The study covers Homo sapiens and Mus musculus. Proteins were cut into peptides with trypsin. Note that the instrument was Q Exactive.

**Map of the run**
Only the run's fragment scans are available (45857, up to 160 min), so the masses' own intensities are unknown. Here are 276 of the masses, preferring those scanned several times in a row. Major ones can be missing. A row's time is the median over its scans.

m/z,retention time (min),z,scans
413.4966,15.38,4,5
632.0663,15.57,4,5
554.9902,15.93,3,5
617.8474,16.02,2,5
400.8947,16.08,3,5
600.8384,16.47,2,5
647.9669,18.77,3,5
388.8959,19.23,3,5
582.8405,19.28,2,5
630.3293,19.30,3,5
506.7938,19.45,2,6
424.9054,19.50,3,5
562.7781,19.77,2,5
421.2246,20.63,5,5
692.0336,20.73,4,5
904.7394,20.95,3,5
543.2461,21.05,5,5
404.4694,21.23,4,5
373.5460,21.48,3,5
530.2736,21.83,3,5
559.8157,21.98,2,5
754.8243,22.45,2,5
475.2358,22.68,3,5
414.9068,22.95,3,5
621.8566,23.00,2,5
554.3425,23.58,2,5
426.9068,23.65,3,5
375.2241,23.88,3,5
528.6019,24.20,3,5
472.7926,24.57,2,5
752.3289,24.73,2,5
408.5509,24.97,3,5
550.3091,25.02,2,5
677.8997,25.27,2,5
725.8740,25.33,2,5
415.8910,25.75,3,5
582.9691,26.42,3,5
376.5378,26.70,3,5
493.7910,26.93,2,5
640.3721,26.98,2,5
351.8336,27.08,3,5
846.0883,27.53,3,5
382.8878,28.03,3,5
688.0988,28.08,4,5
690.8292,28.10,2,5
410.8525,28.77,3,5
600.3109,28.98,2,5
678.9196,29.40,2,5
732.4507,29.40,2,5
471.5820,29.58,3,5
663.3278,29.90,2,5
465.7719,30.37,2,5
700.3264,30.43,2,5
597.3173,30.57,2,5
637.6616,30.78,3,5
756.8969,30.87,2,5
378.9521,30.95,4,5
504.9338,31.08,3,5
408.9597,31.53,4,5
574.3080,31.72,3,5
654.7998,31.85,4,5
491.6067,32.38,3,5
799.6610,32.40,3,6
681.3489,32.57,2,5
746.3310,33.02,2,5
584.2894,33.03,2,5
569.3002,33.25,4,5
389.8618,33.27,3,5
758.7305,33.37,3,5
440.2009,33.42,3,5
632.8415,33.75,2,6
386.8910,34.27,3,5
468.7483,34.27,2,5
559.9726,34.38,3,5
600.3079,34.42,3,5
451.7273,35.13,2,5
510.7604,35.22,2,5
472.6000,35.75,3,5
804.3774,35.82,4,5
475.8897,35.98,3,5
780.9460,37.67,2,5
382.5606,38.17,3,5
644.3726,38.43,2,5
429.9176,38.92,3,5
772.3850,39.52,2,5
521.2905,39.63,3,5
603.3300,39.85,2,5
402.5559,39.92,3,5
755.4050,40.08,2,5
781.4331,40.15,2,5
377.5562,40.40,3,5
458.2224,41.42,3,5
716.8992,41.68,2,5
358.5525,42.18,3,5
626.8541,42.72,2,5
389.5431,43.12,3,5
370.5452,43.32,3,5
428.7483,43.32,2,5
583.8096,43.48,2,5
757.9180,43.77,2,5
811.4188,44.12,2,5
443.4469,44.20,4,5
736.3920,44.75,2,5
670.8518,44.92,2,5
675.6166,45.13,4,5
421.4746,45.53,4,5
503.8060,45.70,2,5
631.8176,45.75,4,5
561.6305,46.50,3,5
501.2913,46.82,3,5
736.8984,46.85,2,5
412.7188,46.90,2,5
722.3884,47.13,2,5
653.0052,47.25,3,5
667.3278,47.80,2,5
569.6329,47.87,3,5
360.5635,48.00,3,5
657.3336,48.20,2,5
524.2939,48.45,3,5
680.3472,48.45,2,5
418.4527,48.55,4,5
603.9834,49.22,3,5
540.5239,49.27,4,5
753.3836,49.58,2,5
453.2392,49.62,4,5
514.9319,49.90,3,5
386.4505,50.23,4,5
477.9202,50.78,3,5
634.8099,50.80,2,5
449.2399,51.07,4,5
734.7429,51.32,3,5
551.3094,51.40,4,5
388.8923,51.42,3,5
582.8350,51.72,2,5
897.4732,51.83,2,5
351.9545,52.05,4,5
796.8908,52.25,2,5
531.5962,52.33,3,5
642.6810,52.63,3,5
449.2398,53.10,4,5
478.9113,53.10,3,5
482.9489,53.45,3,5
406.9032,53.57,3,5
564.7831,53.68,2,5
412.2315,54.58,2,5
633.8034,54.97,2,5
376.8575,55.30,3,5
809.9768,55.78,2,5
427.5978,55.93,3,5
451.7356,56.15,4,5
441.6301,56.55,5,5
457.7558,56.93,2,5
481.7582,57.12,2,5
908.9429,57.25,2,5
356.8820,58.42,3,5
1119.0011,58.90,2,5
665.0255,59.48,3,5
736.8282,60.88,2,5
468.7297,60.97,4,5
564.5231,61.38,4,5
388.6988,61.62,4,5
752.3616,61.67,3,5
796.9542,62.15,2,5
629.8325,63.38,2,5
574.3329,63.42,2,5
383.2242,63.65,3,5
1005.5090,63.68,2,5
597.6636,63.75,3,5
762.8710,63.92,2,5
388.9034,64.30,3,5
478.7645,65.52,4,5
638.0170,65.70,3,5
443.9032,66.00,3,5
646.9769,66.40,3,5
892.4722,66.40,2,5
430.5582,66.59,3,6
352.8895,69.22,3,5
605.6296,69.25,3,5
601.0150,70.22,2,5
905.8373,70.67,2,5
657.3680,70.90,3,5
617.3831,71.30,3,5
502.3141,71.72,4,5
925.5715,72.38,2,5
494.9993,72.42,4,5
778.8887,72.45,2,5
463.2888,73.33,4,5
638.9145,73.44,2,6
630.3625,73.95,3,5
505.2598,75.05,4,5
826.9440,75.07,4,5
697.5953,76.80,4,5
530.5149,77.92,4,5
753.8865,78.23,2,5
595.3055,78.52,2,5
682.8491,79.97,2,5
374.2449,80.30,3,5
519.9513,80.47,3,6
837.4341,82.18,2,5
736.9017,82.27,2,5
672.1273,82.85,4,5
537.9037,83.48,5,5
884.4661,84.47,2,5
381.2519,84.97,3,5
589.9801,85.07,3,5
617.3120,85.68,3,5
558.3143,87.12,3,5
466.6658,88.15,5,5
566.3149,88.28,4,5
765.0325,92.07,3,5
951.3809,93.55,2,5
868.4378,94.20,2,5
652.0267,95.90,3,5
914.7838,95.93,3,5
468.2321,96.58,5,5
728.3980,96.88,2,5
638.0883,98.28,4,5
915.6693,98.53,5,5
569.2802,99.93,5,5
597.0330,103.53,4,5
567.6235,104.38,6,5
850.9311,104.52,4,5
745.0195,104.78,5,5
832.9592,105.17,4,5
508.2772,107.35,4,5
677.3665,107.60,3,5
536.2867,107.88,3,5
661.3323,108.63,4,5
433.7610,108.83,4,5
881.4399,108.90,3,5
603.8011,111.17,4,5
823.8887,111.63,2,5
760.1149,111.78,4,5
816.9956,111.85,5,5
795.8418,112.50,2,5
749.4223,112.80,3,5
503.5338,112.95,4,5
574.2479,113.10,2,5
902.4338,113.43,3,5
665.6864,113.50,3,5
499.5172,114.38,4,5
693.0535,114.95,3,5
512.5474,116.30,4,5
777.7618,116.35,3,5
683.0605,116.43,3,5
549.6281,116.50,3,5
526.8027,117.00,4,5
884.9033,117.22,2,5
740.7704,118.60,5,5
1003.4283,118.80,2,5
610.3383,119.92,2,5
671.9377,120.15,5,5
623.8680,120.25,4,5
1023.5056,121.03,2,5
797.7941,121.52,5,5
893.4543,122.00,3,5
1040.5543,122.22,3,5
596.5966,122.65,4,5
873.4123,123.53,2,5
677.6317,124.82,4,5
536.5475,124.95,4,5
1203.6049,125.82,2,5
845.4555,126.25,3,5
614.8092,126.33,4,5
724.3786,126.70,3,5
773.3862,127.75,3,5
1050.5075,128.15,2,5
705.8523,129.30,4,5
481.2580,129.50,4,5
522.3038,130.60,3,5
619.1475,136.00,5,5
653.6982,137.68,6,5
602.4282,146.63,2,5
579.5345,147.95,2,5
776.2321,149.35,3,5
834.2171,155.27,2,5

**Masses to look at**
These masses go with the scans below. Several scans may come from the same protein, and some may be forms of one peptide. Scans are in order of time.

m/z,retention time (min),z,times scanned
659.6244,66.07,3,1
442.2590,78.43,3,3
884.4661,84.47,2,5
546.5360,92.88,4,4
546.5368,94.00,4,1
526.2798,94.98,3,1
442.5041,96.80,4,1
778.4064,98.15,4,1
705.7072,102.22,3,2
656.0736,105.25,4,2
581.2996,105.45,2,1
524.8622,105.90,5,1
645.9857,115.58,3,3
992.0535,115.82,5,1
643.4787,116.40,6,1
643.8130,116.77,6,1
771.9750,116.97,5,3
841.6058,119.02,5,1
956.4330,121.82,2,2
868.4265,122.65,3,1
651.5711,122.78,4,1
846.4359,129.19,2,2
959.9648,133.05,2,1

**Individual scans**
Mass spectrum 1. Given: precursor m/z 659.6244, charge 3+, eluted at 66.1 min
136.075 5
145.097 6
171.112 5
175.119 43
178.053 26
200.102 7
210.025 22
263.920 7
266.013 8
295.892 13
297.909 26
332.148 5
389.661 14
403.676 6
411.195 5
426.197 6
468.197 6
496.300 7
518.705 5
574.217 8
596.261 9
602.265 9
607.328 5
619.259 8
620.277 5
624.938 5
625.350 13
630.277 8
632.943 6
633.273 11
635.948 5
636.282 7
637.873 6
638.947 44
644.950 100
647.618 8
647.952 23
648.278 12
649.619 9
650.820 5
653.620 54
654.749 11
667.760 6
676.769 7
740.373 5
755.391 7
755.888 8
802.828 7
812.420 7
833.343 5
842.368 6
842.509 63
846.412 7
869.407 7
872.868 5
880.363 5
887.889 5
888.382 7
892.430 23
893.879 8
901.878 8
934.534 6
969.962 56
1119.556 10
Annotated peaks:
ion	m/z
y1	175.119
y4	496.300
y5	625.350
y6	740.373
y8²⁺	518.705
y13²⁺	802.828
y15³⁺	602.265
y16³⁺	635.948
b8	812.420
b11²⁺	619.259
b12²⁺	676.769
b15²⁺	833.343
b16²⁺	901.878
y5-H2O	607.328
y9-H2O²⁺	574.217
y15-H2O²⁺	893.879
b12-H2O²⁺	667.760
a2	145.097
prec-H2O³⁺	653.620
y16³⁺+i	636.282
Rank 1: ATSLGRPEEEEDELAHR with a calcium ion in place of two protons (+37.947 Da) (unlocalised) (90%)
From: Oxygen-dependent coproporphyrinogen-III oxidase, mitochondrial (CPOX, P36551)

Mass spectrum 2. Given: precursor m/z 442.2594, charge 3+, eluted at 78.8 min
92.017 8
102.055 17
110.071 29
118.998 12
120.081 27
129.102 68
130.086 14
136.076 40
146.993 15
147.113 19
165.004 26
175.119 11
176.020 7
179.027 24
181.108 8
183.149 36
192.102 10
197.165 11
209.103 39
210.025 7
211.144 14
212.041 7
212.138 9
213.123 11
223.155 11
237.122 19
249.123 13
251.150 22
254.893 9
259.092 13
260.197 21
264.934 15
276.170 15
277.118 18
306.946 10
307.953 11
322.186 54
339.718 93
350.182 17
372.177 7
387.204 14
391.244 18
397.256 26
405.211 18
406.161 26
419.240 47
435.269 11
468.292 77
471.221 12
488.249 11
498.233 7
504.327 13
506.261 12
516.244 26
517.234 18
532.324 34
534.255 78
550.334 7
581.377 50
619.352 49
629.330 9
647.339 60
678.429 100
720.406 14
Annotated peaks:
ion	m/z
y1	147.113
y2	260.197
y3	397.256
y4	468.292
y5	581.377
y6	678.429
y6²⁺	339.718
b2	276.170
b3	405.211
b4	534.255
b5	647.339
y1-H2O	129.102
y1-NH3	130.086
b3-H2O	387.204
b4-H2O	516.244
b4-NH3	517.234
b5-H2O	629.330
a4	506.261
internal AH-CO	181.108
internal IP-CO	183.149
internal AH	209.103
internal IP	211.144
internal HI-CO	223.155
internal FE-CO	249.123
internal HI	251.150
internal EE	259.092
internal FE	277.118
internal IAH	322.186
internal EEI	372.177
internal FEE	406.161
internal PIAH	419.240
internal IAHI	435.269
internal PIAHI	532.324
immonium E	102.055
immonium H	110.071
immonium F	120.081
Rank 1: KFEEIPIAHIK (99%)
From: Small ribosomal subunit protein uS11m (MRPS11, P82912)

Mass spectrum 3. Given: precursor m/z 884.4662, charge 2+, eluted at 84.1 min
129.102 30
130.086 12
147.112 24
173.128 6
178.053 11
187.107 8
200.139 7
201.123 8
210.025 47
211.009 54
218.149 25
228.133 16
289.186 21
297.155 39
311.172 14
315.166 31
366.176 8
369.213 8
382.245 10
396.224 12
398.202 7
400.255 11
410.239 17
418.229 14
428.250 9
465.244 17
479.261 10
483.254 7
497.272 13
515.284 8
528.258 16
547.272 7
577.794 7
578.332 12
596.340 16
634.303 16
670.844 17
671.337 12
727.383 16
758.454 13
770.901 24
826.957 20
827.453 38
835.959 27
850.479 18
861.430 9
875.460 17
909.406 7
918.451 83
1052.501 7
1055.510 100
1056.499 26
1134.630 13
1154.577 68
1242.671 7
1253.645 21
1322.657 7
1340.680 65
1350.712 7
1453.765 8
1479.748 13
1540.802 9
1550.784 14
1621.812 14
Annotated peaks:
ion	m/z
y1	147.112
y2	218.149
y3	289.186
y4	418.229
y5	547.272
y6	634.303
y8	861.430
y9	918.451
y10	1055.510
y10²⁺	528.258
y11	1154.577
y11²⁺	577.794
y12	1253.645
y13	1340.680
y13²⁺	670.844
y14	1453.765
y14²⁺	727.383
y15	1540.802
y15²⁺	770.901
b3	228.133
b4	315.166
b5	428.250
b6	515.284
b9	850.479
b12	1134.630
b14	1350.712
b15	1479.748
b16	1550.784
b17	1621.812
y1-H2O	129.102
y1-NH3	130.086
y2-NH3	201.123
y13-H2O	1322.657
b4-H2O	297.155
b5-H2O	410.239
b6-H2O	497.272
b7-H2O	596.340
a3	200.139
a5	400.255
prec-H2O²⁺	875.460
internal VS	187.107
Rank 1: AGVSISVVHGNLSEEAAK (99%)
From: Oxygen-dependent coproporphyrinogen-III oxidase, mitochondrial (CPOX, P36551)

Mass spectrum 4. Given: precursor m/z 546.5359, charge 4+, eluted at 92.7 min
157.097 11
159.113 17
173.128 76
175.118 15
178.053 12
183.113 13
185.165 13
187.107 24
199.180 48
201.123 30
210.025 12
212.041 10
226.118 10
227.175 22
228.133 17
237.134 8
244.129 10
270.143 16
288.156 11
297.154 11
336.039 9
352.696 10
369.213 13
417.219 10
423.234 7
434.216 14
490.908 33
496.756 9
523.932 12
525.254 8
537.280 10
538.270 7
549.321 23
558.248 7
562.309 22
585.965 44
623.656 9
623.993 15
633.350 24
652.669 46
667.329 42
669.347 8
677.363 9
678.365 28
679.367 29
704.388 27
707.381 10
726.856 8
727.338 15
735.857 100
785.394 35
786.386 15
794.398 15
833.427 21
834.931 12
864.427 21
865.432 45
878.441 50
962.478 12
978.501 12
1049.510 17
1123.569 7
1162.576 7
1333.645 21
Relative to scan 3, this peptide measures about 415.20 Da heavier. The peaks in common include that scan's b3. Moved by the same mass: scan 3's y1 to 562.309 (y4 here), y2 to 633.350 (y5 here), y3 to 704.388 (y6 here), y4 to 833.427 (y7 here), y5 to 962.478 (y8 here).
Annotated peaks:
ion	m/z
y1	175.118
y3	434.216
y4	562.309
y5	633.350
y6	704.388
y6²⁺	352.696
y7	833.427
y7²⁺	417.219
y8	962.478
y9	1049.510
y9²⁺	525.254
y10	1162.576
y12	1333.645
y12²⁺	667.329
y13²⁺	735.857
y13³⁺	490.908
y14²⁺	785.394
y14³⁺	523.932
y15²⁺	834.931
y16²⁺	878.441
y16³⁺	585.965
y17³⁺	623.656
y18²⁺	978.501
y18³⁺	652.669
b3	228.133
y13-H2O²⁺	726.856
y13-NH3²⁺	727.338
b4-H2O	297.154
internal GV	157.097
internal VS-CO	159.113
internal SI-CO	173.128
internal SI-H2O	183.113
internal VS	187.107
internal SI	201.123
internal GVS-H2O	226.118
internal VH	237.134
internal GVS	244.129
internal SIS-H2O	270.143
internal SIS	288.156
internal SVVH	423.234
y17³⁺+i	623.993
Rank 1: AGVSISVVHGNLSEEAAKQMR (99%)
From: Oxygen-dependent coproporphyrinogen-III oxidase, mitochondrial (CPOX, P36551)

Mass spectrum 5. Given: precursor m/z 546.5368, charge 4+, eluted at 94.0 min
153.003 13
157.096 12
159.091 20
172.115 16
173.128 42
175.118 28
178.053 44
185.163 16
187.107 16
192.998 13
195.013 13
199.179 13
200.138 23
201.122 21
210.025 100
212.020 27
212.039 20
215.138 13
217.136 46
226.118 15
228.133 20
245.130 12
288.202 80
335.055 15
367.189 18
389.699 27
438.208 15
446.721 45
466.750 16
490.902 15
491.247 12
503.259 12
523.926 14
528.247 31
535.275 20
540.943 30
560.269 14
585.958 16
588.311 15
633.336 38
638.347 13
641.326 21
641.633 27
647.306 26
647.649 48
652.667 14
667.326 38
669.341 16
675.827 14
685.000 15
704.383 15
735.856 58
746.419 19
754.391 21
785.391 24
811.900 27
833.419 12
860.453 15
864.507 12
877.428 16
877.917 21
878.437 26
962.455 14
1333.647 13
The same precursor as scan 4. Recurring here: scan 4's y12²⁺, y13²⁺, y13³⁺, y14²⁺, y14³⁺, y16²⁺, y16³⁺ and y18³⁺.
Annotated peaks:
ion	m/z
y1	175.118
y6	704.383
y7	833.419
y8	962.455
y12	1333.647
y12²⁺	667.326
y13²⁺	735.856
y13³⁺	490.902
y14²⁺	785.391
y14³⁺	523.926
y16²⁺	878.437
y16³⁺	585.958
y18³⁺	652.667
b3	228.133
a3	200.138
Rank 1: AGVSISVVHGNLSEEAAKQMR (90%)
From: Oxygen-dependent coproporphyrinogen-III oxidase, mitochondrial (CPOX, P36551)

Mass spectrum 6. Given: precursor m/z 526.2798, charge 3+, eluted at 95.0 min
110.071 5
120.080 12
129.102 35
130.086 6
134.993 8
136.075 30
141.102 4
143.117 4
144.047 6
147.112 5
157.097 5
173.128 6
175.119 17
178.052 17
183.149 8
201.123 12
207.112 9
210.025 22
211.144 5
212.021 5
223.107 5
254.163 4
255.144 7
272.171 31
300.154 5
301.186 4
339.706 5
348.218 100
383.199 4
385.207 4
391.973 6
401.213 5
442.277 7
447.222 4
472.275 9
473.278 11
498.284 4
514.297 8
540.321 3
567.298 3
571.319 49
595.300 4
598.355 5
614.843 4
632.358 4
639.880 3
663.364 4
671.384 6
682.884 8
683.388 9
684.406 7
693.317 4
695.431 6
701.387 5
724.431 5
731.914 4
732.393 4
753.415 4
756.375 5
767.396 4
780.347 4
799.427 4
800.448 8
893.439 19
Annotated peaks:
ion	m/z
y1	175.119
y2	272.171
y3	401.213
y4	514.297
y5	571.319
y6	684.406
y7	799.427
b2	201.123
b9	893.439
b9²⁺	447.222
y2-H2O	254.163
y2-NH3	255.144
y3-H2O	383.199
a2	173.128
internal ADL	300.154
immonium F	120.080
Rank 1: LSSKGSFADLGLEPR (90%)
From: Probable ATP-dependent RNA helicase DDX28 (DDX28, Q9NUL7)

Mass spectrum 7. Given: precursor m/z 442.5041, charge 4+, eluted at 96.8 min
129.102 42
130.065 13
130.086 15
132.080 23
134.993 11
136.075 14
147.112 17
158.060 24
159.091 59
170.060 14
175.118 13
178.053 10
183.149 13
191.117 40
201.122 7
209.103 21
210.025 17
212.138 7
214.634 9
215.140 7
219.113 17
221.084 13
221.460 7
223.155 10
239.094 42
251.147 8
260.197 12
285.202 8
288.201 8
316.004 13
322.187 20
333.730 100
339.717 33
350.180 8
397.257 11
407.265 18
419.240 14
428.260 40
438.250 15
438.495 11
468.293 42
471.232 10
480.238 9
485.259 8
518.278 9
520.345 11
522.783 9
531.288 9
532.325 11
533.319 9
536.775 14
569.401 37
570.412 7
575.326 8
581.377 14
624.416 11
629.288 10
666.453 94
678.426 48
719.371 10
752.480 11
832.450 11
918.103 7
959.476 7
Against scan 2, the neutral mass is about 442.23 Da heavier. Recurring here: scan 2's y1, y2, y3, y4, y5, y6 and y6²⁺.
Annotated peaks:
ion	m/z
y1	147.112
y2	260.197
y3	397.257
y4	468.293
y5	581.377
y6	678.426
y6²⁺	339.717
b5³⁺	191.117
y1-H2O	129.102
y1-NH3	130.086
b8-NH3	959.476
b8-NH3²⁺	480.238
b9-NH3²⁺	536.775
prec-NH3⁴⁺	438.250
internal IAH	322.187
internal PIAH	419.240
internal PIAHI	532.325
immonium W	159.091
Rank 1: WAGKKFEEIPIAHIK (99%)
From: Small ribosomal subunit protein uS11m (MRPS11, P82912)

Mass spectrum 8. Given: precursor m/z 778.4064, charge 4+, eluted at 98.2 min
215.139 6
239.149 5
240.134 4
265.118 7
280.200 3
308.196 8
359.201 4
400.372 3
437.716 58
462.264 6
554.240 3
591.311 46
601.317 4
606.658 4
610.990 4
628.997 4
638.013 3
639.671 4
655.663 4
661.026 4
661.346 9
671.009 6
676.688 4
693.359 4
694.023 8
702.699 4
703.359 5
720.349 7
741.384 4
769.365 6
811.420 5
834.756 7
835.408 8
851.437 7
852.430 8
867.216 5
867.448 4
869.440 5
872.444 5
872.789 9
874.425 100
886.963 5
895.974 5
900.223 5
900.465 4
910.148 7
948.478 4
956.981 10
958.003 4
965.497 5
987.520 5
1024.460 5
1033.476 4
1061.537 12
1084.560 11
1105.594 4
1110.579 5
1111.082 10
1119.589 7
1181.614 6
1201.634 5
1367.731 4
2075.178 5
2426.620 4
Annotated peaks:
ion	m/z
y4	462.264
y5	591.311
y6	720.349
y8	874.425
y8²⁺	437.716
y9	987.520
y10	1084.560
y11	1181.614
b8	869.440
b17²⁺	965.497
b2-H2O	239.149
b2-NH3	240.134
b8-H2O	851.437
b8-NH3	852.430
b9-H2O	948.478
b17-NH3²⁺	956.981
b20-NH3²⁺	1110.579
internal PPI	308.196
b20-NH3²⁺+i	1111.082
Rank 1: QKVEQNAAPSHTKFSIYPPIPGEESSLR (90%)
From: Small ribosomal subunit protein uS11m (MRPS11, P82912)

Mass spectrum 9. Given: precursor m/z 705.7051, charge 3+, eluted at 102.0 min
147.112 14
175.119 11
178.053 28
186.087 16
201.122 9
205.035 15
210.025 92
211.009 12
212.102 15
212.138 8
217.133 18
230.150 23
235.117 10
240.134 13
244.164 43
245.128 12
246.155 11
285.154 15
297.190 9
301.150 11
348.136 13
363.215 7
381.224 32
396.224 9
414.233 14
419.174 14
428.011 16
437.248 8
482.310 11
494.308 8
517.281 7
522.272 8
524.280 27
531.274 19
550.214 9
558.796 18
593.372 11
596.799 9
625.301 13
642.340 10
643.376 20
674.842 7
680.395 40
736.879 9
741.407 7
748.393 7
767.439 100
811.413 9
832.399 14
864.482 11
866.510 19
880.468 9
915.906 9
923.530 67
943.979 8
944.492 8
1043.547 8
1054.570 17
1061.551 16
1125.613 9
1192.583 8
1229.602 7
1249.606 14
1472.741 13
Annotated peaks:
ion	m/z
y1	147.112
y2	244.164
y3	381.224
y4	494.308
y5	593.372
y5²⁺	297.190
y7	767.439
y8	866.510
y9	923.530
y10	1054.570
y11	1125.613
y14	1472.741
y14²⁺	736.879
b2	230.150
b6	643.376
b10	1061.551
b10²⁺	531.274
b11	1192.583
b11²⁺	596.799
b12	1249.606
b12²⁺	625.301
b13²⁺	674.842
b16²⁺	811.413
y3-H2O	363.215
b2-H2O	212.138
b10-H2O²⁺	522.272
internal PF-CO	217.133
internal HP	235.117
internal PF	245.128
internal KDG	301.150
internal PFC	348.136
internal DGKL	414.233
internal PFCA	419.174
internal SVIH	437.248
internal PFCAM	550.214
Rank 1: TKDGKLPFCAMGVSSVIHPK (99%)
From: Oxygen-dependent coproporphyrinogen-III oxidase, mitochondrial (CPOX, P36551)

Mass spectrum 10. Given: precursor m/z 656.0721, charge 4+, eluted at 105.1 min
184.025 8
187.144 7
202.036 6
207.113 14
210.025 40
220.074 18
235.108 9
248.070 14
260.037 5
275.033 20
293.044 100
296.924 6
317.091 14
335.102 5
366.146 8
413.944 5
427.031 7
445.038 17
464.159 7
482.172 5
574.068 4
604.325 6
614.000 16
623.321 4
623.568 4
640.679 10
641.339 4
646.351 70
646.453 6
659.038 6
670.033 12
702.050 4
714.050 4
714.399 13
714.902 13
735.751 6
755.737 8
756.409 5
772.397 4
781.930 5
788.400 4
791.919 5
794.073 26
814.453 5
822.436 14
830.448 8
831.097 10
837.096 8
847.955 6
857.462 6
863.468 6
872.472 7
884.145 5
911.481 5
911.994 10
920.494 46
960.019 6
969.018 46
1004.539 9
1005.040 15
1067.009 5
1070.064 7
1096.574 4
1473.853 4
Annotated peaks:
ion	m/z
y12²⁺	714.399
y14²⁺	822.436
y16²⁺	920.494
y16³⁺	614.000
y17²⁺	969.018
y17³⁺	646.351
y18²⁺	1004.539
y18³⁺	670.033
y19²⁺	1070.064
b2	248.070
b3	335.102
b4	482.172
y16-H2O²⁺	911.481
y17-H2O²⁺	960.019
b3-H2O	317.091
b4-H2O	464.159
a2	220.074
internal SF-CO	207.113
internal SF	235.108
internal SFM	366.146
y12²⁺+i	714.902
y18²⁺+i	1005.040
Rank 1: C[+57.0215]SSFMAPPVTDLGELRRRPGDMK picked at isotope +1 (35%); alternatively another sequence or form (65%)
From: Oxygen-dependent coproporphyrinogen-III oxidase, mitochondrial (CPOX, P36551), if the peptide is right

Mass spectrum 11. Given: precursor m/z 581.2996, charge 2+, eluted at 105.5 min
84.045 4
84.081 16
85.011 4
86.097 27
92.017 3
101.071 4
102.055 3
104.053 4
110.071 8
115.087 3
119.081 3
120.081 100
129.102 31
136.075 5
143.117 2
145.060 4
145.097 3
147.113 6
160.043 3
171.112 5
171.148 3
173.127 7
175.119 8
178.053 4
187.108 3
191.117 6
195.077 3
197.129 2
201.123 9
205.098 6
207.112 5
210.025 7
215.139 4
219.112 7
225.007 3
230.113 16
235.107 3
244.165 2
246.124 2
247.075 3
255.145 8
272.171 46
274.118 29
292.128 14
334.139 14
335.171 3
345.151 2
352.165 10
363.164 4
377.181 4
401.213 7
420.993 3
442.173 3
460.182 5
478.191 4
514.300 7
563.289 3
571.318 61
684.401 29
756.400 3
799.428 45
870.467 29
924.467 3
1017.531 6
Against scan 6, the neutral mass is about 415.23 Da lighter. The peaks in common include scan 6's y1, y2, y3, y4, y5, y6 and y7.
Annotated peaks:
ion	m/z
y1	175.119
y2	272.171
y3	401.213
y4	514.300
y5	571.318
y6	684.401
y7	799.428
y8	870.467
y9	1017.531
b2	145.060
b3	292.128
b4	363.164
b5	478.191
y2-NH3	255.145
b3-H2O	274.118
b4-H2O	345.151
b5-H2O	460.182
a4	335.171
internal LG-CO	143.117
internal LG	171.112
internal FA-CO	191.117
internal SF-CO	207.112
internal FA	219.112
internal SF	235.107
internal FAD	334.139
immonium E-H2O	84.045
immonium L/I	86.097
immonium E	102.055
immonium F	120.081
Rank 1: GSFADLGLEPR (99%)
From: Probable ATP-dependent RNA helicase DDX28 (DDX28, Q9NUL7)

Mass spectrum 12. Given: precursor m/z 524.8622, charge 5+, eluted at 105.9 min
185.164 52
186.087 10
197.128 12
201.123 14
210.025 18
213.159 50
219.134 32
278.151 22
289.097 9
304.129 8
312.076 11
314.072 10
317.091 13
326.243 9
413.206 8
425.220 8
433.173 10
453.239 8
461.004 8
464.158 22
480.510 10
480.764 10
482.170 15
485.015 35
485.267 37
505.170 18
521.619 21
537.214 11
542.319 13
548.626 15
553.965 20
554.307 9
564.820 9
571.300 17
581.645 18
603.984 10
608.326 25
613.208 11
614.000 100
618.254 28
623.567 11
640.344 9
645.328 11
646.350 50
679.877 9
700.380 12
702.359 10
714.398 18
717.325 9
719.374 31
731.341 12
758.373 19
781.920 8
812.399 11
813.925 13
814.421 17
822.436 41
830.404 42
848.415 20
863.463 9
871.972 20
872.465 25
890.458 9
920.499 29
Annotated peaks:
ion	m/z
y2	278.151
y9²⁺	564.820
y12²⁺	714.398
y14²⁺	822.436
y14³⁺	548.626
y15²⁺	871.972
y15³⁺	581.645
y16²⁺	920.499
y16³⁺	614.000
y17³⁺	646.350
b4	482.170
b5	613.208
y4-NH3	433.173
y14-NH3²⁺	813.925
y15-NH3²⁺	863.463
b3-H2O	317.091
b4-H2O	464.158
internal PVTD	413.206
y14-NH3²⁺+i	814.421
Rank 1: C[+57.0215]SSFMAPPVTDLGELRRRPGDMK (90%)
From: Oxygen-dependent coproporphyrinogen-III oxidase, mitochondrial (CPOX, P36551)

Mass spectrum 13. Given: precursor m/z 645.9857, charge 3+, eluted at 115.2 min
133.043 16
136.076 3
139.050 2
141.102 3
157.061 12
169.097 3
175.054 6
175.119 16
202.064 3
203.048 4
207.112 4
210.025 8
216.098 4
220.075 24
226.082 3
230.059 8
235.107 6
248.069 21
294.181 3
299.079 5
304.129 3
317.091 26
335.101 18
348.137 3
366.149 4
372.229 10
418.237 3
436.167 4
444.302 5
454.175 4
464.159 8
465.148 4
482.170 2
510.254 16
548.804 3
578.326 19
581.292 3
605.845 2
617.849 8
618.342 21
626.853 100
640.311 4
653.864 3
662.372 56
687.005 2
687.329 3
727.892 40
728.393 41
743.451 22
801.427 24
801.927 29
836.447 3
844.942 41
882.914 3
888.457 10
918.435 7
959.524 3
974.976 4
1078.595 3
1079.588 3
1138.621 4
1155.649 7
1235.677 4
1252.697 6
Relative to scan 12, this peptide measures about 684.34 Da lighter. The peaks in common include scan 12's b4. Shifted by that mass, divided by the ion's charge: that scan's y12²⁺ to 372.229 (y6²⁺ here), y16²⁺ to 578.326 (y10²⁺ here).
Annotated peaks:
ion	m/z
y1	175.119
y3	444.302
y6	743.451
y6²⁺	372.229
y8	959.524
y10	1155.649
y10²⁺	578.326
y11	1252.697
y11²⁺	626.853
y12²⁺	662.372
y13²⁺	727.892
y14²⁺	801.427
y15²⁺	844.942
y16²⁺	888.457
b2	248.069
b3	335.101
b4	482.170
y10-NH3	1138.621
y11-NH3	1235.677
y11-H2O²⁺	617.849
y11-NH3²⁺	618.342
y12-NH3²⁺	653.864
b2-H2O	230.059
b3-H2O	317.091
b4-H2O	464.159
a1	133.043
a2	220.075
a4	454.175
prec-NH3³⁺	640.311
internal AP-CO	141.102
internal AP	169.097
internal SF-CO	207.112
internal SF	235.107
internal PPV	294.181
internal SFM-H2O	348.137
internal SFM	366.149
internal PPVTD	510.254
y13²⁺+i	728.393
y14²⁺+i	801.927
Rank 1: C[+57.0215]SSFMAPPVTDLGELRR (99%)
From: Oxygen-dependent coproporphyrinogen-III oxidase, mitochondrial (CPOX, P36551)

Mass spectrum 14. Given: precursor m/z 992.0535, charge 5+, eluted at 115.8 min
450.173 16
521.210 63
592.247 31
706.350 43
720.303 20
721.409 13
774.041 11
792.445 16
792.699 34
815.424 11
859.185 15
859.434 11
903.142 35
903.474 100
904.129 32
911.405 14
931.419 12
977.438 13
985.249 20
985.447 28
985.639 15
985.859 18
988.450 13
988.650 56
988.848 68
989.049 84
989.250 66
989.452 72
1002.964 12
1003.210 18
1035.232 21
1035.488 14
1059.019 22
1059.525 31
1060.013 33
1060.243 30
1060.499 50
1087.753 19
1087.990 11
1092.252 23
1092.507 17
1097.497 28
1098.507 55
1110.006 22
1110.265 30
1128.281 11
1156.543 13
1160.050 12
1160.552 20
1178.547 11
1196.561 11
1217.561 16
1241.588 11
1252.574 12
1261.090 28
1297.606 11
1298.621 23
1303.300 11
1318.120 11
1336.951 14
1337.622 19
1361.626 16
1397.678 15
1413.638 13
Annotated peaks: -
Rank 1: not identified

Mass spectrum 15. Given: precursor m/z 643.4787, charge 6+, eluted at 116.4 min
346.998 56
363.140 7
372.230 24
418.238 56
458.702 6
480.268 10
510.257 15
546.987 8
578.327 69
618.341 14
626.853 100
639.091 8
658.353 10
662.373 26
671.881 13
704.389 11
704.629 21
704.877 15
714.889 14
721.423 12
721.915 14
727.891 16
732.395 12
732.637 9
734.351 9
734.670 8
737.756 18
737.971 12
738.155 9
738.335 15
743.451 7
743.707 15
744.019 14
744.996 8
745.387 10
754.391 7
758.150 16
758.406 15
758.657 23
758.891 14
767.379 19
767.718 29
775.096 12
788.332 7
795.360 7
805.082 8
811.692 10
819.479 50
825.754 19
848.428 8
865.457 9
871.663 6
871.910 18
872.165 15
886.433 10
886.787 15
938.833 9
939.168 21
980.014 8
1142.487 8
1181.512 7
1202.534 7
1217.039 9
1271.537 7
Against scan 13, this peptide measures about 1919.89 Da heavier. Recurring here: scan 13's y6, y6²⁺, y10²⁺, y11²⁺, y12²⁺ and y13²⁺.
Annotated peaks:
ion	m/z
y6	743.451
y6²⁺	372.230
y8²⁺	480.268
y10²⁺	578.327
y11²⁺	626.853
y11³⁺	418.238
y12²⁺	662.373
y13²⁺	727.891
y19³⁺	743.707
y20³⁺	767.379
y21³⁺	805.082
y23³⁺	886.433
y11-NH3²⁺	618.341
internal PPVTD	510.257
y20³⁺+i	767.718
Rank 1: ATSLGRPEEEEDELAHRC[+57.0215]SSFMAPPVTDLGELRR (90%)
From: Oxygen-dependent coproporphyrinogen-III oxidase, mitochondrial (CPOX, P36551)

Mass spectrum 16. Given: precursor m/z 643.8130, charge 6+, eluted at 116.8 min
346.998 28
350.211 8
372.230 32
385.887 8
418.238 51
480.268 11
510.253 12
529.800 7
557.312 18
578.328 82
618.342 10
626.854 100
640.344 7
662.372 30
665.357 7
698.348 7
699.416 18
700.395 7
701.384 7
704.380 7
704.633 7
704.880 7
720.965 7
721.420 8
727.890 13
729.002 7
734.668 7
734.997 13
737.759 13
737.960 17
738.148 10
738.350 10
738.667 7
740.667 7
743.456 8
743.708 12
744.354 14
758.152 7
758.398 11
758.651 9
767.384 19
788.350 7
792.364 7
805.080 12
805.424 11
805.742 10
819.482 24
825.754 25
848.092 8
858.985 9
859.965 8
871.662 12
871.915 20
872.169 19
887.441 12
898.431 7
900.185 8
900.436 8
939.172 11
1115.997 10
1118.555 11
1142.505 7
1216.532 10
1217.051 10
Annotated peaks:
ion	m/z
y6	743.456
y6²⁺	372.230
y8²⁺	480.268
y9²⁺	529.800
y10²⁺	578.328
y10³⁺	385.887
y11²⁺	626.854
y11³⁺	418.238
y12²⁺	662.372
y13²⁺	727.890
y19³⁺	743.708
y20³⁺	767.384
y21³⁺	805.080
y22³⁺	848.092
y11-NH3²⁺	618.342
internal PPVTD	510.253
Rank 1: ATSLGRPEEEEDELAHRC[+57.0215]SSFMAPPVTDLGELRR picked at isotope +2 (90%)
From: Oxygen-dependent coproporphyrinogen-III oxidase, mitochondrial (CPOX, P36551)

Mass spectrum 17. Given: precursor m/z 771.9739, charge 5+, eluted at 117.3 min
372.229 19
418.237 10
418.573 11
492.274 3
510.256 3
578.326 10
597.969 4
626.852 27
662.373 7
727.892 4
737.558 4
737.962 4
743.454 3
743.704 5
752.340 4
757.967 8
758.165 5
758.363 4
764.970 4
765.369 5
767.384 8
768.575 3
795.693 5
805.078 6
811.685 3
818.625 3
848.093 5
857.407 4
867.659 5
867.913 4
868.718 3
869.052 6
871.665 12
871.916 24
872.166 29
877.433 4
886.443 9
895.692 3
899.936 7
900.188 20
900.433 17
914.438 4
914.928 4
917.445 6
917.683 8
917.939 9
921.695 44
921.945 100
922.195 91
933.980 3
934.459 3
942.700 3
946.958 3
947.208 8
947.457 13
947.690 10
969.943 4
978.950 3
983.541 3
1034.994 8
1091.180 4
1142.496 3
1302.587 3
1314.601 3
Same neutral mass as scan 15, in a different charge state. Shared peaks include scan 15's y11²⁺, y11³⁺, y12²⁺, y13²⁺, y19³⁺, y20³⁺, y21³⁺ and y23³⁺.
Annotated peaks:
ion	m/z
y6	743.454
y6²⁺	372.229
y10²⁺	578.326
y11²⁺	626.852
y11³⁺	418.237
y12²⁺	662.373
y13²⁺	727.892
y19³⁺	743.704
y20³⁺	767.384
y21³⁺	805.078
y22³⁺	848.093
y23³⁺	886.443
y32⁵⁺	737.558
b20³⁺	752.340
b23²⁺	1302.587
b23³⁺	868.718
prec-NH3⁵⁺	768.575
y11³⁺+i	418.573
b23³⁺+i	869.052
Rank 1: ATSLGRPEEEEDELAHRC[+57.0215]SSFMAPPVTDLGELRR (90%)
From: Oxygen-dependent coproporphyrinogen-III oxidase, mitochondrial (CPOX, P36551)

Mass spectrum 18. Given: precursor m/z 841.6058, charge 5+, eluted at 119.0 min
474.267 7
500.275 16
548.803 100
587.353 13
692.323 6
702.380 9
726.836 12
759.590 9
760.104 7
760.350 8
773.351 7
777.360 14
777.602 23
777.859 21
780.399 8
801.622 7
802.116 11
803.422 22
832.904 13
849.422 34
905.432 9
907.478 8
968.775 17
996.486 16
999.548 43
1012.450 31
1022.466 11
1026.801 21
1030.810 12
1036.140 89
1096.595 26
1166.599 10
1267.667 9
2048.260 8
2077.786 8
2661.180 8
Annotated peaks:
ion	m/z
y4	474.267
y5	587.353
y6	702.380
y7	803.422
y9	999.548
y9²⁺	500.275
y10	1096.595
y10²⁺	548.803
b26³⁺	968.775
b27³⁺	1012.450
b28³⁺	1036.140
Rank 1: TSGTRATSLGRPEEEEDELAHRC[+57.0215]SSFMAPPVTDLGELR picked at isotope +2 (60%); alternatively another sequence or form (40%)
From: Oxygen-dependent coproporphyrinogen-III oxidase, mitochondrial (CPOX, P36551), if the peptide is right

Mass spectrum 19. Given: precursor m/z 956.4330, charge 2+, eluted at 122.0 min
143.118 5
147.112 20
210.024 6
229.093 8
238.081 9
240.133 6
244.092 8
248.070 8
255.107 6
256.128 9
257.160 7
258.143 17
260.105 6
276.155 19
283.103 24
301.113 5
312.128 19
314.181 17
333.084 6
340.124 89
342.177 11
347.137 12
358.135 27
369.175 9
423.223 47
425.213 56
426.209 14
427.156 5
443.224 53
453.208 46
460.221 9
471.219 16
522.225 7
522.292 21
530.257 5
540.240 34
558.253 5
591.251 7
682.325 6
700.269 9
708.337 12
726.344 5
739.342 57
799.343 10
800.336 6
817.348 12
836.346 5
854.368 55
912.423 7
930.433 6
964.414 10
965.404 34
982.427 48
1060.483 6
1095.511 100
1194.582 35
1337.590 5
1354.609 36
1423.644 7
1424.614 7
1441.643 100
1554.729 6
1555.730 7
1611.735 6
Annotated peaks:
ion	m/z
y1	147.112
y2	276.155
y3	423.223
y4	522.292
y5	682.325
y6	739.342
y7	854.368
y8	982.427
y9	1095.511
y10	1194.582
y11	1354.609
y12	1441.643
y13	1554.729
y14	1611.735
b3	244.092
b4	301.113
b5	358.135
b6	471.219
b7	558.253
b9	817.348
b10	930.433
y2-H2O	258.143
y8-H2O	964.414
y8-NH3	965.404
y11-NH3	1337.590
y12-NH3	1424.614
b4-H2O	283.103
b5-H2O	340.124
b6-H2O	453.208
b7-H2O	540.240
b8-H2O	700.269
b9-H2O	799.343
b10-H2O	912.423
a6	443.224
a7	530.257
internal GGGG	229.093
internal SC[+57.0215]	248.070
internal C[+57.0215]V	260.105
internal DGC[+57.0215]	333.084
internal SC[+57.0215]V	347.137
internal ISC[+57.0215]V	460.221
y13+i	1555.730
Rank 1: EGGGGISC[+57.0215]VLQDGC[+57.0215]VFEK (99%)
From: Oxygen-dependent coproporphyrinogen-III oxidase, mitochondrial (CPOX, P36551)

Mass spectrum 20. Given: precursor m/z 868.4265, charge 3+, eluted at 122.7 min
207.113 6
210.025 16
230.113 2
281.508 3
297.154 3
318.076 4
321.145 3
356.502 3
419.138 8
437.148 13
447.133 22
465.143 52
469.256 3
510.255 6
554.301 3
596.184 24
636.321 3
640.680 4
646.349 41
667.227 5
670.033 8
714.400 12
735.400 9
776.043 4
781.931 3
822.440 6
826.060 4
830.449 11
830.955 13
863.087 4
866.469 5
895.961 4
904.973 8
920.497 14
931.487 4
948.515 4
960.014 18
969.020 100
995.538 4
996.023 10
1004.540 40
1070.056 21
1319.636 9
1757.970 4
Annotated peaks:
ion	m/z
y12²⁺	714.400
y14²⁺	822.440
y16²⁺	920.497
y17²⁺	969.020
y18²⁺	1004.540
y19²⁺	1070.056
b3	318.076
b4	465.143
b5	596.184
b6	667.227
y17-H2O²⁺	960.014
y18-H2O²⁺	995.538
y18-NH3²⁺	996.023
b4-H2O	447.133
a4	437.148
internal PPVTD	510.255
Rank 1: C[+39.9949]SSFMAPPVTDLGELRRRPGDMK (40%); alternatively another sequence or form (60%)
From: Oxygen-dependent coproporphyrinogen-III oxidase, mitochondrial (CPOX, P36551), if the peptide is right

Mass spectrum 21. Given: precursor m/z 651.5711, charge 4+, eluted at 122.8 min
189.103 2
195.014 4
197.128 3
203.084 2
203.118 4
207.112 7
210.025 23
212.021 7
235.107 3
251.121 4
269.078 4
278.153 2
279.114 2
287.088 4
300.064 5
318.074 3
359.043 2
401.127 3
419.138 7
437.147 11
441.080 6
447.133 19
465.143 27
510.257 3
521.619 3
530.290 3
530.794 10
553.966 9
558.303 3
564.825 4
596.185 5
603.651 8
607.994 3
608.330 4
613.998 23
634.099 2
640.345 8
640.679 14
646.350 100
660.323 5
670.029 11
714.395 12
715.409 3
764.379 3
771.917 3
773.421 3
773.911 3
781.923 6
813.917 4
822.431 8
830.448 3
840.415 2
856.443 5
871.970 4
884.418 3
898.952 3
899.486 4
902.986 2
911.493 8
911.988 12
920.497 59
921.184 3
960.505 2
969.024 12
Against scan 12, this peptide measures about 17.02 Da lighter. Recurring here: that scan's y2, y9²⁺, y12²⁺, y14²⁺, y15²⁺, y16²⁺, y16³⁺ and y17³⁺. Moved by the same mass: that scan's b4 to 465.143, b5 to 596.185.
Annotated peaks:
ion	m/z
y2	278.153
y9²⁺	564.825
y12²⁺	714.395
y13²⁺	771.917
y14²⁺	822.431
y15²⁺	871.970
y16²⁺	920.497
y16³⁺	613.998
y17²⁺	969.024
y17³⁺	646.350
y18³⁺	670.029
b3	318.074
b4	465.143
b5	596.185
y14-NH3²⁺	813.917
y16-H2O²⁺	911.493
y16-NH3²⁺	911.988
y17-NH3²⁺	960.505
b3-H2O	300.064
b4-H2O	447.133
a4	437.147
internal PV	197.128
internal MA	203.084
internal SF-CO	207.112
internal SF	235.107
internal FM-CO	251.121
internal FM	279.114
internal PPVTD	510.257
Rank 1: C[+39.9949]SSFMAPPVTDLGELRRRPGDMK (70%); alternatively another sequence or form (30%)
From: Oxygen-dependent coproporphyrinogen-III oxidase, mitochondrial (CPOX, P36551), if the peptide is right

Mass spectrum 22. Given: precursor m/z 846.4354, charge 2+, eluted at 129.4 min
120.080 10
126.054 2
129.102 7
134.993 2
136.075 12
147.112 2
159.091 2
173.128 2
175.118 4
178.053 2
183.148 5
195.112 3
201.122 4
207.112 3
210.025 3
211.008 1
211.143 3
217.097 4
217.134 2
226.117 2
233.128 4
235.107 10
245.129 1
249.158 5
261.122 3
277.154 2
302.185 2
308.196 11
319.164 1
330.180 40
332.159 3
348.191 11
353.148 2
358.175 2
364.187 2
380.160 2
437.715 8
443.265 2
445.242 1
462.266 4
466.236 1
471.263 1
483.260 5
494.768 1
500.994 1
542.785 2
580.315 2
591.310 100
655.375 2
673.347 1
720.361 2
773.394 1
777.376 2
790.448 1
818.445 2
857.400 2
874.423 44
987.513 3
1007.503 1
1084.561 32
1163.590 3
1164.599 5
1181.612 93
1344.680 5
Against scan 8, the neutral mass is about 1418.74 Da lighter. Shared peaks include scan 8's y4, y5, y6, y8, y8²⁺, y9, y10 and y11.
Annotated peaks:
ion	m/z
y1	175.118
y4	462.266
y5	591.310
y6	720.361
y7	777.376
y8	874.423
y8²⁺	437.715
y9	987.513
y10	1084.561
y10²⁺	542.785
y11	1181.612
y12	1344.680
b2	235.107
b3	348.191
b7	818.445
y4-NH3	445.242
y8-NH3	857.400
y11-H2O	1163.590
y11-NH3	1164.599
b2-H2O	217.097
b3-H2O	330.180
a2	207.112
a7	790.448
internal SI-CO	173.128
internal PI-CO	183.148
internal PP	195.112
internal SI	201.122
internal PI	211.143
internal YP-CO	233.128
internal IY-CO	249.158
internal YP	261.122
internal IY	277.154
internal PPI	308.196
internal YPP	358.175
internal SIY	364.187
immonium F	120.080
immonium Y	136.075
Rank 1: FSIYPPIPGEESSLR (99%)
From: Small ribosomal subunit protein uS11m (MRPS11, P82912)

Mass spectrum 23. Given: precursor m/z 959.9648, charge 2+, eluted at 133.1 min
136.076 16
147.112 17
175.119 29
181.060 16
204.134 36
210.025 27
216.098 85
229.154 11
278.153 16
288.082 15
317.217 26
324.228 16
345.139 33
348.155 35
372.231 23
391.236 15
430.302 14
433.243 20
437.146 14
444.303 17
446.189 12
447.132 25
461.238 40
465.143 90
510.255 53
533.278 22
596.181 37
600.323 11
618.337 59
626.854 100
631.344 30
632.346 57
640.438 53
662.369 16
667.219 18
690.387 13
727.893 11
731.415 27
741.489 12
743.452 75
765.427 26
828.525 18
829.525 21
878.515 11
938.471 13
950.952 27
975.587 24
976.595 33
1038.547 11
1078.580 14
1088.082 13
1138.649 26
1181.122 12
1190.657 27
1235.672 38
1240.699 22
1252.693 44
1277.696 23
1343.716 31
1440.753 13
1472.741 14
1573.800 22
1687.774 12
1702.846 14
Annotated peaks:
ion	m/z
y1	175.119
y3	444.303
y6	743.452
y11	1252.693
y11²⁺	626.854
y12²⁺	662.369
y13²⁺	727.893
b4	465.143
b5	596.181
b6	667.219
y11-NH3	1235.672
y11-NH3²⁺	618.337
b4-H2O	447.132
a4	437.146
prec-H2O²⁺	950.952
internal PPVTD	510.255
Rank 1: C[+39.9949]SSFMAPPVTDLGELRR (35%); alternatively another sequence or form (65%)
From: Oxygen-dependent coproporphyrinogen-III oxidase, mitochondrial (CPOX, P36551), if the peptide is right

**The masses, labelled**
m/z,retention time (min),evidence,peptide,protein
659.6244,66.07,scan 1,"ATSLGRPEEEEDELAHR, carrying a calcium ion in place of two protons (+37.947 Da) at an undetermined site",CPOX
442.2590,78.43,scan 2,KFEEIPIAHIK,MRPS11
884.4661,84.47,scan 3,AGVSISVVHGNLSEEAAK,CPOX
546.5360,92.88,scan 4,AGVSISVVHGNLSEEAAKQMR,CPOX
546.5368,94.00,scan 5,AGVSISVVHGNLSEEAAKQMR,CPOX
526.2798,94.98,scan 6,LSSKGSFADLGLEPR,DDX28
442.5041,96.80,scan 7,WAGKKFEEIPIAHIK,MRPS11
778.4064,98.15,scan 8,QKVEQNAAPSHTKFSIYPPIPGEESSLR,MRPS11
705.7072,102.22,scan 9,TKDGKLPFCAMGVSSVIHPK,CPOX
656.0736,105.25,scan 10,C[+57.0215]SSFMAPPVTDLGELRRRPGDMK picked at isotope +1 (only a guess),"CPOX, if the peptide is right"
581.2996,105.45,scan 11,GSFADLGLEPR,DDX28
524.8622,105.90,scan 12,C[+57.0215]SSFMAPPVTDLGELRRRPGDMK,CPOX
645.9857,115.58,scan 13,C[+57.0215]SSFMAPPVTDLGELRR,CPOX
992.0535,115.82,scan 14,unassigned,-
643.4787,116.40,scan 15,ATSLGRPEEEEDELAHRC[+57.0215]SSFMAPPVTDLGELRR,CPOX
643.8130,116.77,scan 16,ATSLGRPEEEEDELAHRC[+57.0215]SSFMAPPVTDLGELRR picked at isotope +2,CPOX
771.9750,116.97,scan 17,ATSLGRPEEEEDELAHRC[+57.0215]SSFMAPPVTDLGELRR,CPOX
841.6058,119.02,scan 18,TSGTRATSLGRPEEEEDELAHRC[+57.0215]SSFMAPPVTDLGELR picked at isotope +2 (uncertain),"CPOX, if the peptide is right"
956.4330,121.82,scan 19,EGGGGISC[+57.0215]VLQDGC[+57.0215]VFEK,CPOX
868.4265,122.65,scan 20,C[+39.9949]SSFMAPPVTDLGELRRRPGDMK (only a guess),"CPOX, if the peptide is right"
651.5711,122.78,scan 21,C[+39.9949]SSFMAPPVTDLGELRRRPGDMK (uncertain),"CPOX, if the peptide is right"
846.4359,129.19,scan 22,FSIYPPIPGEESSLR,MRPS11
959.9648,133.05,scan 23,C[+39.9949]SSFMAPPVTDLGELRR (only a guess),"CPOX, if the peptide is right"

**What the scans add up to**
- Scans 1, 3, 4, 5, 9, 12, 13, 15, 16, 17 and 19: 8 peptides of Oxygen-dependent coproporphyrinogen-III oxidase, mitochondrial (CPOX, P36551). These scans cover residues 110-149, 185-223 and 231-250 of its 454 residues. Scans 10, 18, 20, 21 and 23 may belong here too.
- Scans 2, 7, 8 and 22: 4 peptides of Small ribosomal subunit protein uS11m (MRPS11, P82912). These scans cover residues 47-89 of its 194 residues.
- Scans 6 and 11: 2 peptides of Probable ATP-dependent RNA helicase DDX28 (DDX28, Q9NUL7). These scans cover residues 122-136 of its 540 residues.